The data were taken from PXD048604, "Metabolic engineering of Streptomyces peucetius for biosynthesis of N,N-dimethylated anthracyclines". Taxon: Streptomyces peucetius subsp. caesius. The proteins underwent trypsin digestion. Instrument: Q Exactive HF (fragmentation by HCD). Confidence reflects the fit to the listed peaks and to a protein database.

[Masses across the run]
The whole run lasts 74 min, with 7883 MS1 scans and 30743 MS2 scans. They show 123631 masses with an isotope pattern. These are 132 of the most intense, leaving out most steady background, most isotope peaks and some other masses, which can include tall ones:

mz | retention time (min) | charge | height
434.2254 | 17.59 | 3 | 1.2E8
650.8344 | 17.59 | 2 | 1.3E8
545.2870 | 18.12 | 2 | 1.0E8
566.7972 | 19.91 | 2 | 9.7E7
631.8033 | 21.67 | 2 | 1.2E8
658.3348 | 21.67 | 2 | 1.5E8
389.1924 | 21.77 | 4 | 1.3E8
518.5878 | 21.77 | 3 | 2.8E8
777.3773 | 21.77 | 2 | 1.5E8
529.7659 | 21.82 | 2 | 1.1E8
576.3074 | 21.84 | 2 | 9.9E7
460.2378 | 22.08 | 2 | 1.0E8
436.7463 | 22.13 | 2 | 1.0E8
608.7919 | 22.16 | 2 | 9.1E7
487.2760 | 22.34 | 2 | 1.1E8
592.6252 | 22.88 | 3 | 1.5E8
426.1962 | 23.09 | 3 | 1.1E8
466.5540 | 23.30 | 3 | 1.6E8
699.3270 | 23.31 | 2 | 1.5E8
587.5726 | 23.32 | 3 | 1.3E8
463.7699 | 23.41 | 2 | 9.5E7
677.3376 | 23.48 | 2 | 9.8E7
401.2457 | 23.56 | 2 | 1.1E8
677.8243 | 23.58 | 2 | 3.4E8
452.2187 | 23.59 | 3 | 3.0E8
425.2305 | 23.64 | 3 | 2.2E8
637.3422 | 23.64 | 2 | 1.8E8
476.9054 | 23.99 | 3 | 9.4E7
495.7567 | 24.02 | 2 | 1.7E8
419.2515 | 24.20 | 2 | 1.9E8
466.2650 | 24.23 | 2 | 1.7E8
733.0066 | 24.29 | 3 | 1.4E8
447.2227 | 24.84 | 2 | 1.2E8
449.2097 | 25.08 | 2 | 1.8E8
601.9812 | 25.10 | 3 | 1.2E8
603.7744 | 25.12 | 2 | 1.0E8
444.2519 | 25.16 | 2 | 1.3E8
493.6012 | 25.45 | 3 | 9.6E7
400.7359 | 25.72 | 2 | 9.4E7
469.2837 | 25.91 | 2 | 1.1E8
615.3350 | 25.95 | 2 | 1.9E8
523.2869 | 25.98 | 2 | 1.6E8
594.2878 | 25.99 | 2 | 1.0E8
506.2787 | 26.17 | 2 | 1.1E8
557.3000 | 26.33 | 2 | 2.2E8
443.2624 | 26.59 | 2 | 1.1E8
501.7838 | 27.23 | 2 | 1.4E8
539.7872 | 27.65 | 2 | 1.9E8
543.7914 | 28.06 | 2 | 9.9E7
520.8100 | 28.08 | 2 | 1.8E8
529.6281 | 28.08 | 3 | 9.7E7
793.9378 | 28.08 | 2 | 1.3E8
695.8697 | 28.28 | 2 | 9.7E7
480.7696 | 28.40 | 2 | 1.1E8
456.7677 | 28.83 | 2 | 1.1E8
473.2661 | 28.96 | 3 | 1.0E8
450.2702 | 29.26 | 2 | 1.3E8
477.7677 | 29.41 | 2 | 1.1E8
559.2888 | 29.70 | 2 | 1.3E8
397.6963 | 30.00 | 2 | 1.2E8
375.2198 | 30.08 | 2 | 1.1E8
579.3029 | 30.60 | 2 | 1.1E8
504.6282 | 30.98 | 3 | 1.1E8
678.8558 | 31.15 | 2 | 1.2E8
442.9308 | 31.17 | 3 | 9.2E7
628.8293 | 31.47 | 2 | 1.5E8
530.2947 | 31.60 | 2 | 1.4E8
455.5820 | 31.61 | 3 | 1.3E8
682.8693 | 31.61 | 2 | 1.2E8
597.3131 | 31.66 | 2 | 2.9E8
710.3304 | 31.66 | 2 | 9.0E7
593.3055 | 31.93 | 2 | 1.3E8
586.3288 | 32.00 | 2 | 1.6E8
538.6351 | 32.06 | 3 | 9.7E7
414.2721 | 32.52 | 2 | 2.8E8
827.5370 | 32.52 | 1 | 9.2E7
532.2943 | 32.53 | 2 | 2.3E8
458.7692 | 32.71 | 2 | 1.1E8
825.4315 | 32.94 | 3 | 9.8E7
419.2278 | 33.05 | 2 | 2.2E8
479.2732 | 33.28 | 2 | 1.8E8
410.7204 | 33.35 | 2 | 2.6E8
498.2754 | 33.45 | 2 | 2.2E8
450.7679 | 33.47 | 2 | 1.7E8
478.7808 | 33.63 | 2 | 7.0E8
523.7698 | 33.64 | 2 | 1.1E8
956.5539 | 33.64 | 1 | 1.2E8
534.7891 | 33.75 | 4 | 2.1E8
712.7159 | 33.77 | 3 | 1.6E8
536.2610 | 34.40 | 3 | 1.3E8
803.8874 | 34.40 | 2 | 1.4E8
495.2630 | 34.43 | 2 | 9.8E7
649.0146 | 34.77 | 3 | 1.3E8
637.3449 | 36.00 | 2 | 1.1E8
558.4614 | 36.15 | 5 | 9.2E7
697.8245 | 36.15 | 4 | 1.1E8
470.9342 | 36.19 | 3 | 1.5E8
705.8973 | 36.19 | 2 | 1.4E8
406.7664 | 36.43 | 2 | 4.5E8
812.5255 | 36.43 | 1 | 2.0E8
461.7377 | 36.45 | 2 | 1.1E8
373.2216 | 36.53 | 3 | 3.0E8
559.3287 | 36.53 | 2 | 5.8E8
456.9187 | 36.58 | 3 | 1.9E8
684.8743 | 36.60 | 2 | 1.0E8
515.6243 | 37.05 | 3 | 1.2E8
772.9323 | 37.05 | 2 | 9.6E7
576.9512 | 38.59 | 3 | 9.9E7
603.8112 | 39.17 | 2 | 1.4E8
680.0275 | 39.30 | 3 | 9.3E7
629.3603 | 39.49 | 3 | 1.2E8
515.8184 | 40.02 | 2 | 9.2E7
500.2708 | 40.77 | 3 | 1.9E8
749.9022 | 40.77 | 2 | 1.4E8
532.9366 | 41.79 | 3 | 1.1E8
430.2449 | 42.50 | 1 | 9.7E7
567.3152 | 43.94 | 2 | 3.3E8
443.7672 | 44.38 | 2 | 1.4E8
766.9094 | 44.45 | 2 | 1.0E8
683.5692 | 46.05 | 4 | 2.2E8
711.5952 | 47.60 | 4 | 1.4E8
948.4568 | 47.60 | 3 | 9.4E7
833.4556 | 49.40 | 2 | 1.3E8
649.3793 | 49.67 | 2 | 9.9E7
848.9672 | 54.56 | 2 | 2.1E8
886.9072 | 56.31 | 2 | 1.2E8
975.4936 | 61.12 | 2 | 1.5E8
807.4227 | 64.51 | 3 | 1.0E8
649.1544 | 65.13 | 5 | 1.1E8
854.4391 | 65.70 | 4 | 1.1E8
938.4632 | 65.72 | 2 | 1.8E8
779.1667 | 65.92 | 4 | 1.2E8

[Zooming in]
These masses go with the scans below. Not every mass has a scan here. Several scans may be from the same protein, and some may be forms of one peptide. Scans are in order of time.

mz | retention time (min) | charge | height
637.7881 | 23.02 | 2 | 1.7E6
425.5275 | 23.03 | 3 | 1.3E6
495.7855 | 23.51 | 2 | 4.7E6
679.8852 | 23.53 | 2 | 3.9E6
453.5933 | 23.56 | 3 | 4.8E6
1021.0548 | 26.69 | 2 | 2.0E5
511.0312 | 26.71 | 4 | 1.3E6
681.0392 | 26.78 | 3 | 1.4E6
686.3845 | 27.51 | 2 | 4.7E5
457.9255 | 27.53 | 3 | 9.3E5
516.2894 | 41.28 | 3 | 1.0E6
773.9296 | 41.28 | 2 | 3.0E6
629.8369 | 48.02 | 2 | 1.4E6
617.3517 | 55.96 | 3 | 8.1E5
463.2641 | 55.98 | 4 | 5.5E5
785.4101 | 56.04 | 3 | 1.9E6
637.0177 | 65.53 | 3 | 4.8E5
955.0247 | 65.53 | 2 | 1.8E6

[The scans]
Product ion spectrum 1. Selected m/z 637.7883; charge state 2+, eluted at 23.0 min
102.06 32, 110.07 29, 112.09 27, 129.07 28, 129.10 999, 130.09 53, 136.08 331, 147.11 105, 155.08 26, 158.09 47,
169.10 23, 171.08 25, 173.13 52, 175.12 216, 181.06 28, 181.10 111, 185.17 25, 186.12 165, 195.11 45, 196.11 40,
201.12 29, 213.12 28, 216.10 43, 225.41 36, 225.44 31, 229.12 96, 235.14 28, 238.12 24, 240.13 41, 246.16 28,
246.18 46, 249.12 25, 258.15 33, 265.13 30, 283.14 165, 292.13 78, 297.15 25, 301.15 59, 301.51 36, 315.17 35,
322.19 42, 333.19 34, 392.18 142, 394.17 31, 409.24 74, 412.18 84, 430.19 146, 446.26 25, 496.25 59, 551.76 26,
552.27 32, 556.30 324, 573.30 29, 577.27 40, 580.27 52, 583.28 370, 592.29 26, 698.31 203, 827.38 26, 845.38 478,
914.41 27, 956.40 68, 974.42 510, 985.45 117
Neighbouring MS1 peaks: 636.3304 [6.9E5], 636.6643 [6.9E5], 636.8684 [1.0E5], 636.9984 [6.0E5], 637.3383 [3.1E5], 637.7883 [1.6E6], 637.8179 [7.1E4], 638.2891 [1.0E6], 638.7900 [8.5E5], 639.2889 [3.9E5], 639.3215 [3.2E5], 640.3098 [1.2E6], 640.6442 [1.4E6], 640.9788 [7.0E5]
Proposed peptides: {"DGKEFDSSYAR": 0.99}
Matched peaks: 102.06 E immonium, 112.09 R-NH3 immonium, 136.08 Y immonium, 158.09 y1-NH3, 175.12 y1, 186.12 GK internal, 240.13 KE-H2O internal, 246.16 y2, 258.15 KE internal, 283.14 b3-H2O, 297.15 GKE-H2O internal, 301.15 b3, 315.17 GKE internal, 412.18 b4-H2O, 430.19 b4, 496.25 y4, 551.76 y9++, 552.27 y9++ isotope, 577.27 b5, 580.27 y10++, 583.28 y5, 698.31 y6, 845.38 y7, 956.40 y8-H2O, 974.42 y8

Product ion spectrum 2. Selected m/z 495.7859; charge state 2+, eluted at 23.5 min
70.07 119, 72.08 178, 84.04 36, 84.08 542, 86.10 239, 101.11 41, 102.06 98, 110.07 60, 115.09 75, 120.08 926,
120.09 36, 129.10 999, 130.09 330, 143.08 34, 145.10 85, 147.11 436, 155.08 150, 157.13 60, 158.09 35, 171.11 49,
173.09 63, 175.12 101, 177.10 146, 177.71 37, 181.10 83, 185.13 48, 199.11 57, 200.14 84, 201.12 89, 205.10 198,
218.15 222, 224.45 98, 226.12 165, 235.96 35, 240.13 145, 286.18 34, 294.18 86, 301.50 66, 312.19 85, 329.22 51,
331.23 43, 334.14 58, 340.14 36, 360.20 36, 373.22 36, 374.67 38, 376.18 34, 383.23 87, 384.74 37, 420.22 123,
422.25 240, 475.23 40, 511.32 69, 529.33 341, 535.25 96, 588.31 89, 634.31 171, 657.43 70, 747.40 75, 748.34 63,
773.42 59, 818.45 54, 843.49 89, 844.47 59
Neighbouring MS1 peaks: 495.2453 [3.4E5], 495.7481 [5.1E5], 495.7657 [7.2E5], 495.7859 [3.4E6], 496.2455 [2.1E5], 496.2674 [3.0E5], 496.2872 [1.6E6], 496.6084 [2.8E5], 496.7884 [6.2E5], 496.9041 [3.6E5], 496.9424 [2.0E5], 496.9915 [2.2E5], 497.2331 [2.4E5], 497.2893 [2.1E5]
Proposed peptides: {"FGEKPTLAK": 0.99}
Matched peaks: 70.07 P immonium, 84.04 E-H2O immonium, 84.08 K-NH3 immonium, 86.10 L/I immonium, 101.11 K immonium, 102.06 E immonium, 120.08 F immonium, 129.10 y1-H2O, 130.09 y1-NH3, 147.11 y1, 157.13 LA-CO internal, 171.11 PT-CO internal, 177.10 a2, 181.10 PT-H2O internal, 185.13 LA internal, 199.11 PT internal, 200.14 y2-H2O, 201.12 y2-NH3, 205.10 b2, 218.15 y2, 286.18 TLA internal, 294.18 PTL-H2O internal, 312.19 PTL internal, 329.22 y6++, 331.23 y3, 334.14 b3, 383.23 PTLA internal, 384.74 y7-H2O++, 422.25 y8++, 511.32 y5-H2O, 529.33 y5, 657.43 y6, 773.42 b7, 843.49 y8

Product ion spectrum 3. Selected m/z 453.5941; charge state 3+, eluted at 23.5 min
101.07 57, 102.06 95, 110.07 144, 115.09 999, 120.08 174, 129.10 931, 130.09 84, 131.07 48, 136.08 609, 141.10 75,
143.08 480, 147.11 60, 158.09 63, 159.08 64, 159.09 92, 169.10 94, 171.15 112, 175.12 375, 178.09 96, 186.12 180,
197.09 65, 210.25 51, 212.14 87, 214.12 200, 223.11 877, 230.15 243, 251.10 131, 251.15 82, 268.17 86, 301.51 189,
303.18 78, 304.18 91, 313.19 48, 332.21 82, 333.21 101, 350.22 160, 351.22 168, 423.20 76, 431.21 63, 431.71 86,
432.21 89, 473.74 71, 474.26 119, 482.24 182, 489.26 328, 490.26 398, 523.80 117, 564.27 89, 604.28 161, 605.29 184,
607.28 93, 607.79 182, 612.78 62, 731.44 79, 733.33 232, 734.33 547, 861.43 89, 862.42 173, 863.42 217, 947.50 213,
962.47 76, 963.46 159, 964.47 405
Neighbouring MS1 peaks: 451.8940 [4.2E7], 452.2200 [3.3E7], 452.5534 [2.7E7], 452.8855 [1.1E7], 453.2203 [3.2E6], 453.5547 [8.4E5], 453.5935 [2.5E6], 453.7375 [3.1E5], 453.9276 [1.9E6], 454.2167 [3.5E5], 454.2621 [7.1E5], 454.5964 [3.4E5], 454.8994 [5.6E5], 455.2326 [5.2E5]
Proposed peptides: {"VNVVSEGKGQTLK": 0.90}
Matched peaks: 101.07 Q immonium, 102.06 E immonium, 129.10 y1-H2O, 130.09 y1-NH3, 147.11 y1, 186.12 a2, 197.09 b2-NH3, 214.12 b2, 313.19 b3, 474.26 y9++, 523.80 y10++, 731.44 y7
Apparently also in the isolation window: AASYTKEDWQR [z=3] - 143.08 b2, 175.12 y1, 303.18 y2, 489.26 y3, 604.28 y4, 733.33 y5, 861.43 y6, 962.47 y7

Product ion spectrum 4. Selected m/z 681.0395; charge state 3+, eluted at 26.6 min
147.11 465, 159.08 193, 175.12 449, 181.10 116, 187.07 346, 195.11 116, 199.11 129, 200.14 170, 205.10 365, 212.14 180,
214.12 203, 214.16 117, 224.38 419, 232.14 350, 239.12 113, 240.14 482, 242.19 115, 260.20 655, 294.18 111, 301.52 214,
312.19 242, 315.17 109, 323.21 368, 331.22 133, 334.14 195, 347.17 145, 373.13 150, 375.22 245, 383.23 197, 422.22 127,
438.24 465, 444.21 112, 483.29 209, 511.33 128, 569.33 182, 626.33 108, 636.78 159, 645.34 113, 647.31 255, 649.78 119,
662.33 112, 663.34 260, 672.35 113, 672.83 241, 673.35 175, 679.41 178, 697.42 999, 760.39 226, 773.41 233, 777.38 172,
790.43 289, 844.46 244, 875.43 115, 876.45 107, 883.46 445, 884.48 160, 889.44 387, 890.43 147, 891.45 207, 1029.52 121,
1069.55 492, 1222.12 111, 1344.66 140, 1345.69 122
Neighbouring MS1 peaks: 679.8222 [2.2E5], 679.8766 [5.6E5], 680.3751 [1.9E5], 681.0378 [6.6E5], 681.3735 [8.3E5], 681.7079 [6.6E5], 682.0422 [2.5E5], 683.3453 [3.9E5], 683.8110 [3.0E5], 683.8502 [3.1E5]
Against scan 2, the neutral mass is about 1050.54 Da heavier. Recurring here: scan 2's b2, b3, b7 and y1.
Proposed peptides: {"FGEKPTLAKGEGEPPKDLK": 0.99}
Matched peaks: 147.11 y1, 205.10 b2, 242.19 y2-H2O, 260.20 y2, 294.18 PTL-H2O internal, 312.19 PTL internal, 315.17 GEK internal, 323.21 PPK internal, 334.14 b3, 373.13 GEGE internal, 375.22 y3, 383.23 PTLA internal, 438.24 PPKD internal, 626.33 y12-NH3++, 672.83 b13++, 679.41 y6-H2O, 697.42 y6, 773.41 b7, 790.43 y15++, 844.46 b8, 891.45 b17++, 1069.55 y10, 1344.66 b13

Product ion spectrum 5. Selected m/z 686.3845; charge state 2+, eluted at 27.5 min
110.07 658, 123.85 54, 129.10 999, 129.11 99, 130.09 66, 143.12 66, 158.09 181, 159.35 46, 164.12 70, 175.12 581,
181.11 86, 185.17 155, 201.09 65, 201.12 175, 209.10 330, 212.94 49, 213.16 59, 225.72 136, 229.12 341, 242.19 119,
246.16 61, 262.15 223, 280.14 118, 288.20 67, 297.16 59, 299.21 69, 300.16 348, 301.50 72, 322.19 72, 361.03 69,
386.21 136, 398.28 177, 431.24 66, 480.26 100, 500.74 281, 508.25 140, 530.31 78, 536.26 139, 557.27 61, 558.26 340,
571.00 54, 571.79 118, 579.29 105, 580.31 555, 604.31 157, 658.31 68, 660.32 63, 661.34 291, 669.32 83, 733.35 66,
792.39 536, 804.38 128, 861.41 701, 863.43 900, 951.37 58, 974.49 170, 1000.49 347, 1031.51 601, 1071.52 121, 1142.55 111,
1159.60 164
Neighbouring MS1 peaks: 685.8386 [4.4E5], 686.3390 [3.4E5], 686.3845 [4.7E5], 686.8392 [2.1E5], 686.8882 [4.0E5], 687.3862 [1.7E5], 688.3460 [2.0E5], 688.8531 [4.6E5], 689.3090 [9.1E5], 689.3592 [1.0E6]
Proposed peptides: {"VLKGIGAEAAAESR": 0.99}
Matched peaks: 129.11 R immonium, 158.09 y1-NH3, 175.12 y1, 185.17 a2, 213.16 b2, 262.15 y2, 299.21 LKG internal, 398.28 b4, 571.79 y12-NH3++, 580.31 y12++, 604.31 y6, 733.35 y7, 804.38 y8, 861.41 y9, 974.49 y10, 1031.51 y11, 1159.60 y12

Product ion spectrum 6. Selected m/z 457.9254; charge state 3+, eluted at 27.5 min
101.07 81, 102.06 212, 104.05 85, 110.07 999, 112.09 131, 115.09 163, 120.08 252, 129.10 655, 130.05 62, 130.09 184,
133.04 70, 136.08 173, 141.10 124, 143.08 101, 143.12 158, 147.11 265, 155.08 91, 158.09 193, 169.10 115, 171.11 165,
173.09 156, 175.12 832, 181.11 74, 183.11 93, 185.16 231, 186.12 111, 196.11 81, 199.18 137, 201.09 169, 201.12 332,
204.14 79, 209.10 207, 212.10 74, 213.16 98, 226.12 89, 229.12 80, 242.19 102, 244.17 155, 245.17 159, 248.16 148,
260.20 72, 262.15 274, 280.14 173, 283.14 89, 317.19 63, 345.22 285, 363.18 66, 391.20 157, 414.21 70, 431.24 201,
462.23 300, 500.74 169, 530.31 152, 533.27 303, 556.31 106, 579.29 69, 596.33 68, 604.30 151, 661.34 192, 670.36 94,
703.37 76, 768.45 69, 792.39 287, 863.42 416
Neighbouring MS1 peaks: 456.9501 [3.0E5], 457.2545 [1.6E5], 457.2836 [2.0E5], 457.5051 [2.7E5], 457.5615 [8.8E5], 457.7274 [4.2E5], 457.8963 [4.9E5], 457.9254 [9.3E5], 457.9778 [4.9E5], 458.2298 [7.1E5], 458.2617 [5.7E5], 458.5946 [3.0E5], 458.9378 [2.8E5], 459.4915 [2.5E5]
The same neutral mass as scan 5, in a different charge state and at about the same time. The peaks in common include scan 5's b2, y1, y2 and y6.
Proposed peptides: {"VLKGIGAEAAAESR": 0.99}
Matched peaks: 102.06 E immonium, 112.09 R-NH3 immonium, 158.09 y1-NH3, 175.12 y1, 185.16 a2, 213.16 b2, 262.15 y2, 391.20 y3, 462.23 y4, 533.27 y5, 604.30 y6, 768.45 b8

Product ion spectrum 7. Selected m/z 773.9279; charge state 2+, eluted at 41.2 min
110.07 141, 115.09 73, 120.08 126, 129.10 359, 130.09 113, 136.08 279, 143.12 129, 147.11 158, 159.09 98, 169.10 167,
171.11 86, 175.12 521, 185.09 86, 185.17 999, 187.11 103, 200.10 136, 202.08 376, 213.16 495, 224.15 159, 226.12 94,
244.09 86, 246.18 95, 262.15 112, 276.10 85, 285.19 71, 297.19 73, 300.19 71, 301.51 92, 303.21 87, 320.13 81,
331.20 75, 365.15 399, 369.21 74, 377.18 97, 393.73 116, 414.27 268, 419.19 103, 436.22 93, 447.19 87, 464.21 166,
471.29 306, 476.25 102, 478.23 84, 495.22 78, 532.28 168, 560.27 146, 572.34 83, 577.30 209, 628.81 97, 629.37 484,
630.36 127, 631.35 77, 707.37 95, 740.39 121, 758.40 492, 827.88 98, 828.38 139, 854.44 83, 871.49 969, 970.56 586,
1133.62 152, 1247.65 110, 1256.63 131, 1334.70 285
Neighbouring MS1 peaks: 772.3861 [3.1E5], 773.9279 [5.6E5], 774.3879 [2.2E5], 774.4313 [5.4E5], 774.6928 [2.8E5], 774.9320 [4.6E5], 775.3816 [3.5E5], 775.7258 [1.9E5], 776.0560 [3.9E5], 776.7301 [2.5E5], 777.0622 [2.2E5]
Proposed peptides: {"LVSNYVIEGTGPAVK": 0.99}
Matched peaks: 129.10 y1-H2O, 130.09 y1-NH3, 136.08 Y immonium, 143.12 AV-CO internal, 147.11 y1, 169.10 PA internal, 171.11 AV internal, 185.17 a2, 187.11 VS internal, 202.08 SN internal, 213.16 b2, 226.12 GPA internal, 246.18 y2, 300.19 b3, 365.15 SNY internal, 377.18 NYV internal, 414.27 y4, 464.21 VSNY internal, 471.29 y5, 560.27 b5-NH3, 572.34 y6, 577.30 b5, 629.37 y7, 740.39 y8-H2O, 758.40 y8, 871.49 y9, 970.56 y10, 1133.62 y11, 1247.65 y12, 1334.70 y13

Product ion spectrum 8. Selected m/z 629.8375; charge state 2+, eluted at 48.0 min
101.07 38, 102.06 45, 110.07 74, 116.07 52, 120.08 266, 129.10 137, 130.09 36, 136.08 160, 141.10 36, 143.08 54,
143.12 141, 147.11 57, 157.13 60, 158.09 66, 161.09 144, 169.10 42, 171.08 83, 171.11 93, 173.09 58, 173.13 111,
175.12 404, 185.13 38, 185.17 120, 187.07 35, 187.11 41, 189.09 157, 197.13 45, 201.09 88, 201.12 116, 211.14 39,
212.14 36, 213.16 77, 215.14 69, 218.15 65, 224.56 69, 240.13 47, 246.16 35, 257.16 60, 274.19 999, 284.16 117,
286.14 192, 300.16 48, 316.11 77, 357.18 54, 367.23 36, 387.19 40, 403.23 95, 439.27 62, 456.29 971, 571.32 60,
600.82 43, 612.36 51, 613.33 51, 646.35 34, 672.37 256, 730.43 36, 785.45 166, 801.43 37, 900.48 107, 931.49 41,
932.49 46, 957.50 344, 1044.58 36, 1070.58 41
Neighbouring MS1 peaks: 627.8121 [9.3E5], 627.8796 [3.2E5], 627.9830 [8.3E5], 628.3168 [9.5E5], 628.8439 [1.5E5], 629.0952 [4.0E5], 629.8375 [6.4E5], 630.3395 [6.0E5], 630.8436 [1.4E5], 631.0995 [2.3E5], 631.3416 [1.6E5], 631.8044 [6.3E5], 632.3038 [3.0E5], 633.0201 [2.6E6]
Proposed peptides: {"TSLGDITDPLAR": 0.99}
Matched peaks: 143.12 LG-CO internal, 157.13 LA-CO internal, 158.09 y1-NH3, 161.09 a2, 171.08 b2-H2O, 171.11 LG internal, 173.13 SL-CO internal, 175.12 y1, 185.13 LA internal, 189.09 b2, 197.13 IT-H2O internal, 201.12 SL internal, 211.14 PL internal, 215.14 IT internal, 246.16 y2, 284.16 b3-H2O, 286.14 LGD internal, 387.19 GDIT internal, 439.27 y4-NH3, 456.29 y4, 571.32 y5, 672.37 y6, 785.45 y7, 900.48 y8, 957.50 y9, 1070.58 y10

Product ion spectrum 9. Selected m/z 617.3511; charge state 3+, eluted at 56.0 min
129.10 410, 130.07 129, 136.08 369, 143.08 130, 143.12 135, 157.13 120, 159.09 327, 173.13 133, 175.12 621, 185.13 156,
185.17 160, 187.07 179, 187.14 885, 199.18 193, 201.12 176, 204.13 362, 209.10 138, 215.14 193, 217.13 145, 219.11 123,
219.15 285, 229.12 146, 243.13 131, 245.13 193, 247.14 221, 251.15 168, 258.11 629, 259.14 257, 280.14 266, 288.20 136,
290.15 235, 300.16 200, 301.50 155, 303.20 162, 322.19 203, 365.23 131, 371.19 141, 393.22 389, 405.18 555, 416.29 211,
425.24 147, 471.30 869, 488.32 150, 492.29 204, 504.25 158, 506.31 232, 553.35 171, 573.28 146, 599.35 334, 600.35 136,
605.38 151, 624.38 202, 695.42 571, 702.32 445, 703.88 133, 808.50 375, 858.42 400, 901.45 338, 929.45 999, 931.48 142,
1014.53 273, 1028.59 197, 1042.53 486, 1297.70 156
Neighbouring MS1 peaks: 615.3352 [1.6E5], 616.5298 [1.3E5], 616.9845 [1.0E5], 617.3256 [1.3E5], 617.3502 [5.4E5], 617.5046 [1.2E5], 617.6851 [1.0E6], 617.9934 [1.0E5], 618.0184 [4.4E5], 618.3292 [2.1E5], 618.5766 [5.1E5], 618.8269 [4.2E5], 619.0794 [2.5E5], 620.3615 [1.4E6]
Proposed peptides: {"MLRGDEVGALLAAHLVGK": 0.99}
Matched peaks: 129.10 y1-H2O, 201.12 b3++, 204.13 y2, 217.13 a2, 245.13 b2, 280.14 AAH internal, 303.20 y3, 322.19 AHL internal, 393.22 LAAH internal, 416.29 y4, 553.35 y5, 573.28 b5, 624.38 y6, 695.42 y7, 702.32 b6, 808.50 y8, 858.42 b8, 901.45 a9, 929.45 b9, 1042.53 b10, 1297.70 b13

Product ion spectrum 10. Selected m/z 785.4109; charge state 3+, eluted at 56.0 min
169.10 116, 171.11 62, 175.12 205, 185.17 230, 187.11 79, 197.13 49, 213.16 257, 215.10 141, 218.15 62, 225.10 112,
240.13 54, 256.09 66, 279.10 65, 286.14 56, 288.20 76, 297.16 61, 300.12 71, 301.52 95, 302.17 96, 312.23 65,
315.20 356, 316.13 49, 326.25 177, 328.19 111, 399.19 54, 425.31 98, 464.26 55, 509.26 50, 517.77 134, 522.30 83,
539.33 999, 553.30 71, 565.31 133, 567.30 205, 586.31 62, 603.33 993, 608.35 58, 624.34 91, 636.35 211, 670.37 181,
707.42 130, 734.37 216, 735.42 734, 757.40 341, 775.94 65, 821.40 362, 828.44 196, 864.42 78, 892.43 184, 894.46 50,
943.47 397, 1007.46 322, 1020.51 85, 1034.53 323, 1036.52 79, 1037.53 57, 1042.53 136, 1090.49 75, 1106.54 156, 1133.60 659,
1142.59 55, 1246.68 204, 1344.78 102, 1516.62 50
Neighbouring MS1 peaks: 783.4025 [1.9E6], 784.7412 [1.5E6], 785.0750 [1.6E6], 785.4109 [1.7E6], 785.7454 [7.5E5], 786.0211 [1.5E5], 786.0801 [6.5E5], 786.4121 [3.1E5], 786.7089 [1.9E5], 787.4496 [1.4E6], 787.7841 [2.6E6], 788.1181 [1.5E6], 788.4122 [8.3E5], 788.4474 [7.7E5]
Proposed peptides: {"VLLVVPPDMGYGDQEQQGIPAK": 0.45, "none of these": 0.55}
Matched peaks: 185.17 a2, 213.16 b2, 218.15 y2, 315.20 y3, 326.25 b3, 425.31 b4

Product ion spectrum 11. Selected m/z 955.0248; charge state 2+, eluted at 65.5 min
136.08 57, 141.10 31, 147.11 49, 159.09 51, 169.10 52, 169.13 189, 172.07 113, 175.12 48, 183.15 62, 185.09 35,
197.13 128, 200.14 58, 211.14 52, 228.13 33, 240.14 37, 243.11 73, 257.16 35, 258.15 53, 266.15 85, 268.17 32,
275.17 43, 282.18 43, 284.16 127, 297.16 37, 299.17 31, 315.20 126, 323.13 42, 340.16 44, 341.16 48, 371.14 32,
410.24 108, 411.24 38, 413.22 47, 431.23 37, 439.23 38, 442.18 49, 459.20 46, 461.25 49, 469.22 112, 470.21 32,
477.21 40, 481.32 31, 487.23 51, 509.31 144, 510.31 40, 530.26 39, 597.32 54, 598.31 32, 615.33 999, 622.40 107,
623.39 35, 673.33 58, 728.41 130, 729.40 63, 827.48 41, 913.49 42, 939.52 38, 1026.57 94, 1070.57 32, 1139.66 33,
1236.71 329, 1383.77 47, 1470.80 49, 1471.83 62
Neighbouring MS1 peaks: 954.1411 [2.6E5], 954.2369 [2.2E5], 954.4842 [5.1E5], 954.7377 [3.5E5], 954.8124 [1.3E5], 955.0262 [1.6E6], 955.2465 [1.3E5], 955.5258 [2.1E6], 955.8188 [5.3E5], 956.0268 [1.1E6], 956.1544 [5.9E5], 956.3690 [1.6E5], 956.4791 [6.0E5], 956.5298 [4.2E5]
Proposed peptides: {"GNAPVSFPLAQVIPGWQK": 0.99}
Matched peaks: 141.10 AP-CO internal, 147.11 y1, 159.09 W immonium, 169.10 AP internal, 169.13 PV-CO internal, 172.07 b2, 183.15 PL-CO internal, 197.13 PV internal, 200.14 QV-CO internal, 211.14 PL internal, 228.13 QV internal, 243.11 b3, 257.16 y2-H2O, 258.15 y2-NH3, 266.15 PVS-H2O internal, 268.17 APV internal, 275.17 y2, 282.18 PLA internal, 284.16 PVS internal, 299.17 AQV internal, 323.13 b4-NH3, 340.16 b4, 341.16 PGW internal, 410.24 PLAQ internal, 411.24 a5, 431.23 PVSF internal, 439.23 b5, 461.25 y3, 469.22 PGWQ internal, 509.31 PLAQV internal, 598.31 y5-NH3, 615.33 y5, 622.40 PLAQVI internal, 673.33 b7, 728.41 y6, 827.48 y7, 1026.57 y9, 1139.66 y10, 1236.71 y11, 1383.77 y12, 1470.80 y13

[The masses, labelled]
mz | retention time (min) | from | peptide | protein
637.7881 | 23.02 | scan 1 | DGKEFDSSYAR | Peptidyl-prolyl cis-trans isomerase (A0ABY6I2K7)
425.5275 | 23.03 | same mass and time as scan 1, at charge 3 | DGKEFDSSYAR | Peptidyl-prolyl cis-trans isomerase (A0ABY6I2K7)
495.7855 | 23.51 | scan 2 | FGEKPTLAK | Peptidyl-prolyl cis-trans isomerase (A0ABY6I2K7)
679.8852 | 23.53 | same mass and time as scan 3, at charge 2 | VNVVSEGKGQTLK | Peptidyl-prolyl cis-trans isomerase (A0ABY6I2K7)
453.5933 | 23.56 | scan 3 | VNVVSEGKGQTLK | Peptidyl-prolyl cis-trans isomerase (A0ABY6I2K7)
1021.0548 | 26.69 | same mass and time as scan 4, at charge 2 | FGEKPTLAKGEGEPPKDLK | Peptidyl-prolyl cis-trans isomerase (A0ABY6I2K7)
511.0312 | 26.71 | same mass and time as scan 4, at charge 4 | FGEKPTLAKGEGEPPKDLK | Peptidyl-prolyl cis-trans isomerase (A0ABY6I2K7)
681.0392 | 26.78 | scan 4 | FGEKPTLAKGEGEPPKDLK | Peptidyl-prolyl cis-trans isomerase (A0ABY6I2K7)
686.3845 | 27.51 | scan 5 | VLKGIGAEAAAESR | -
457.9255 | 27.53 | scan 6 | VLKGIGAEAAAESR | -
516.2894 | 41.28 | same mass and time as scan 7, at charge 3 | LVSNYVIEGTGPAVK | Peptidyl-prolyl cis-trans isomerase (A0ABY6I2K7)
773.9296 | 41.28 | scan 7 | LVSNYVIEGTGPAVK | Peptidyl-prolyl cis-trans isomerase (A0ABY6I2K7)
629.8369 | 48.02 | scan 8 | TSLGDITDPLAR | -
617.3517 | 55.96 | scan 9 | MLRGDEVGALLAAHLVGK | -
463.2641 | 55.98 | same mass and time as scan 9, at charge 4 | MLRGDEVGALLAAHLVGK | -
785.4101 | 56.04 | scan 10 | VLLVVPPDMGYGDQEQQGIPAK (only a guess) | Peptidyl-prolyl cis-trans isomerase (A0ABY6I2K7), if the peptide is right
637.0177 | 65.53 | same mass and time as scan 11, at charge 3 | GNAPVSFPLAQVIPGWQK | Peptidyl-prolyl cis-trans isomerase (A0ABY6I2K7)
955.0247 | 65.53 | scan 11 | GNAPVSFPLAQVIPGWQK | Peptidyl-prolyl cis-trans isomerase (A0ABY6I2K7)

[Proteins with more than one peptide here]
- Scans 1, 2, 3, 4, 7 and 11: 6 peptides of Peptidyl-prolyl cis-trans isomerase (OGH68_06850, A0ABY6I2K7). These scans cover residues 46-77, 210-224 and 240-268 of its 313 residues. Scan 10 may belong here too.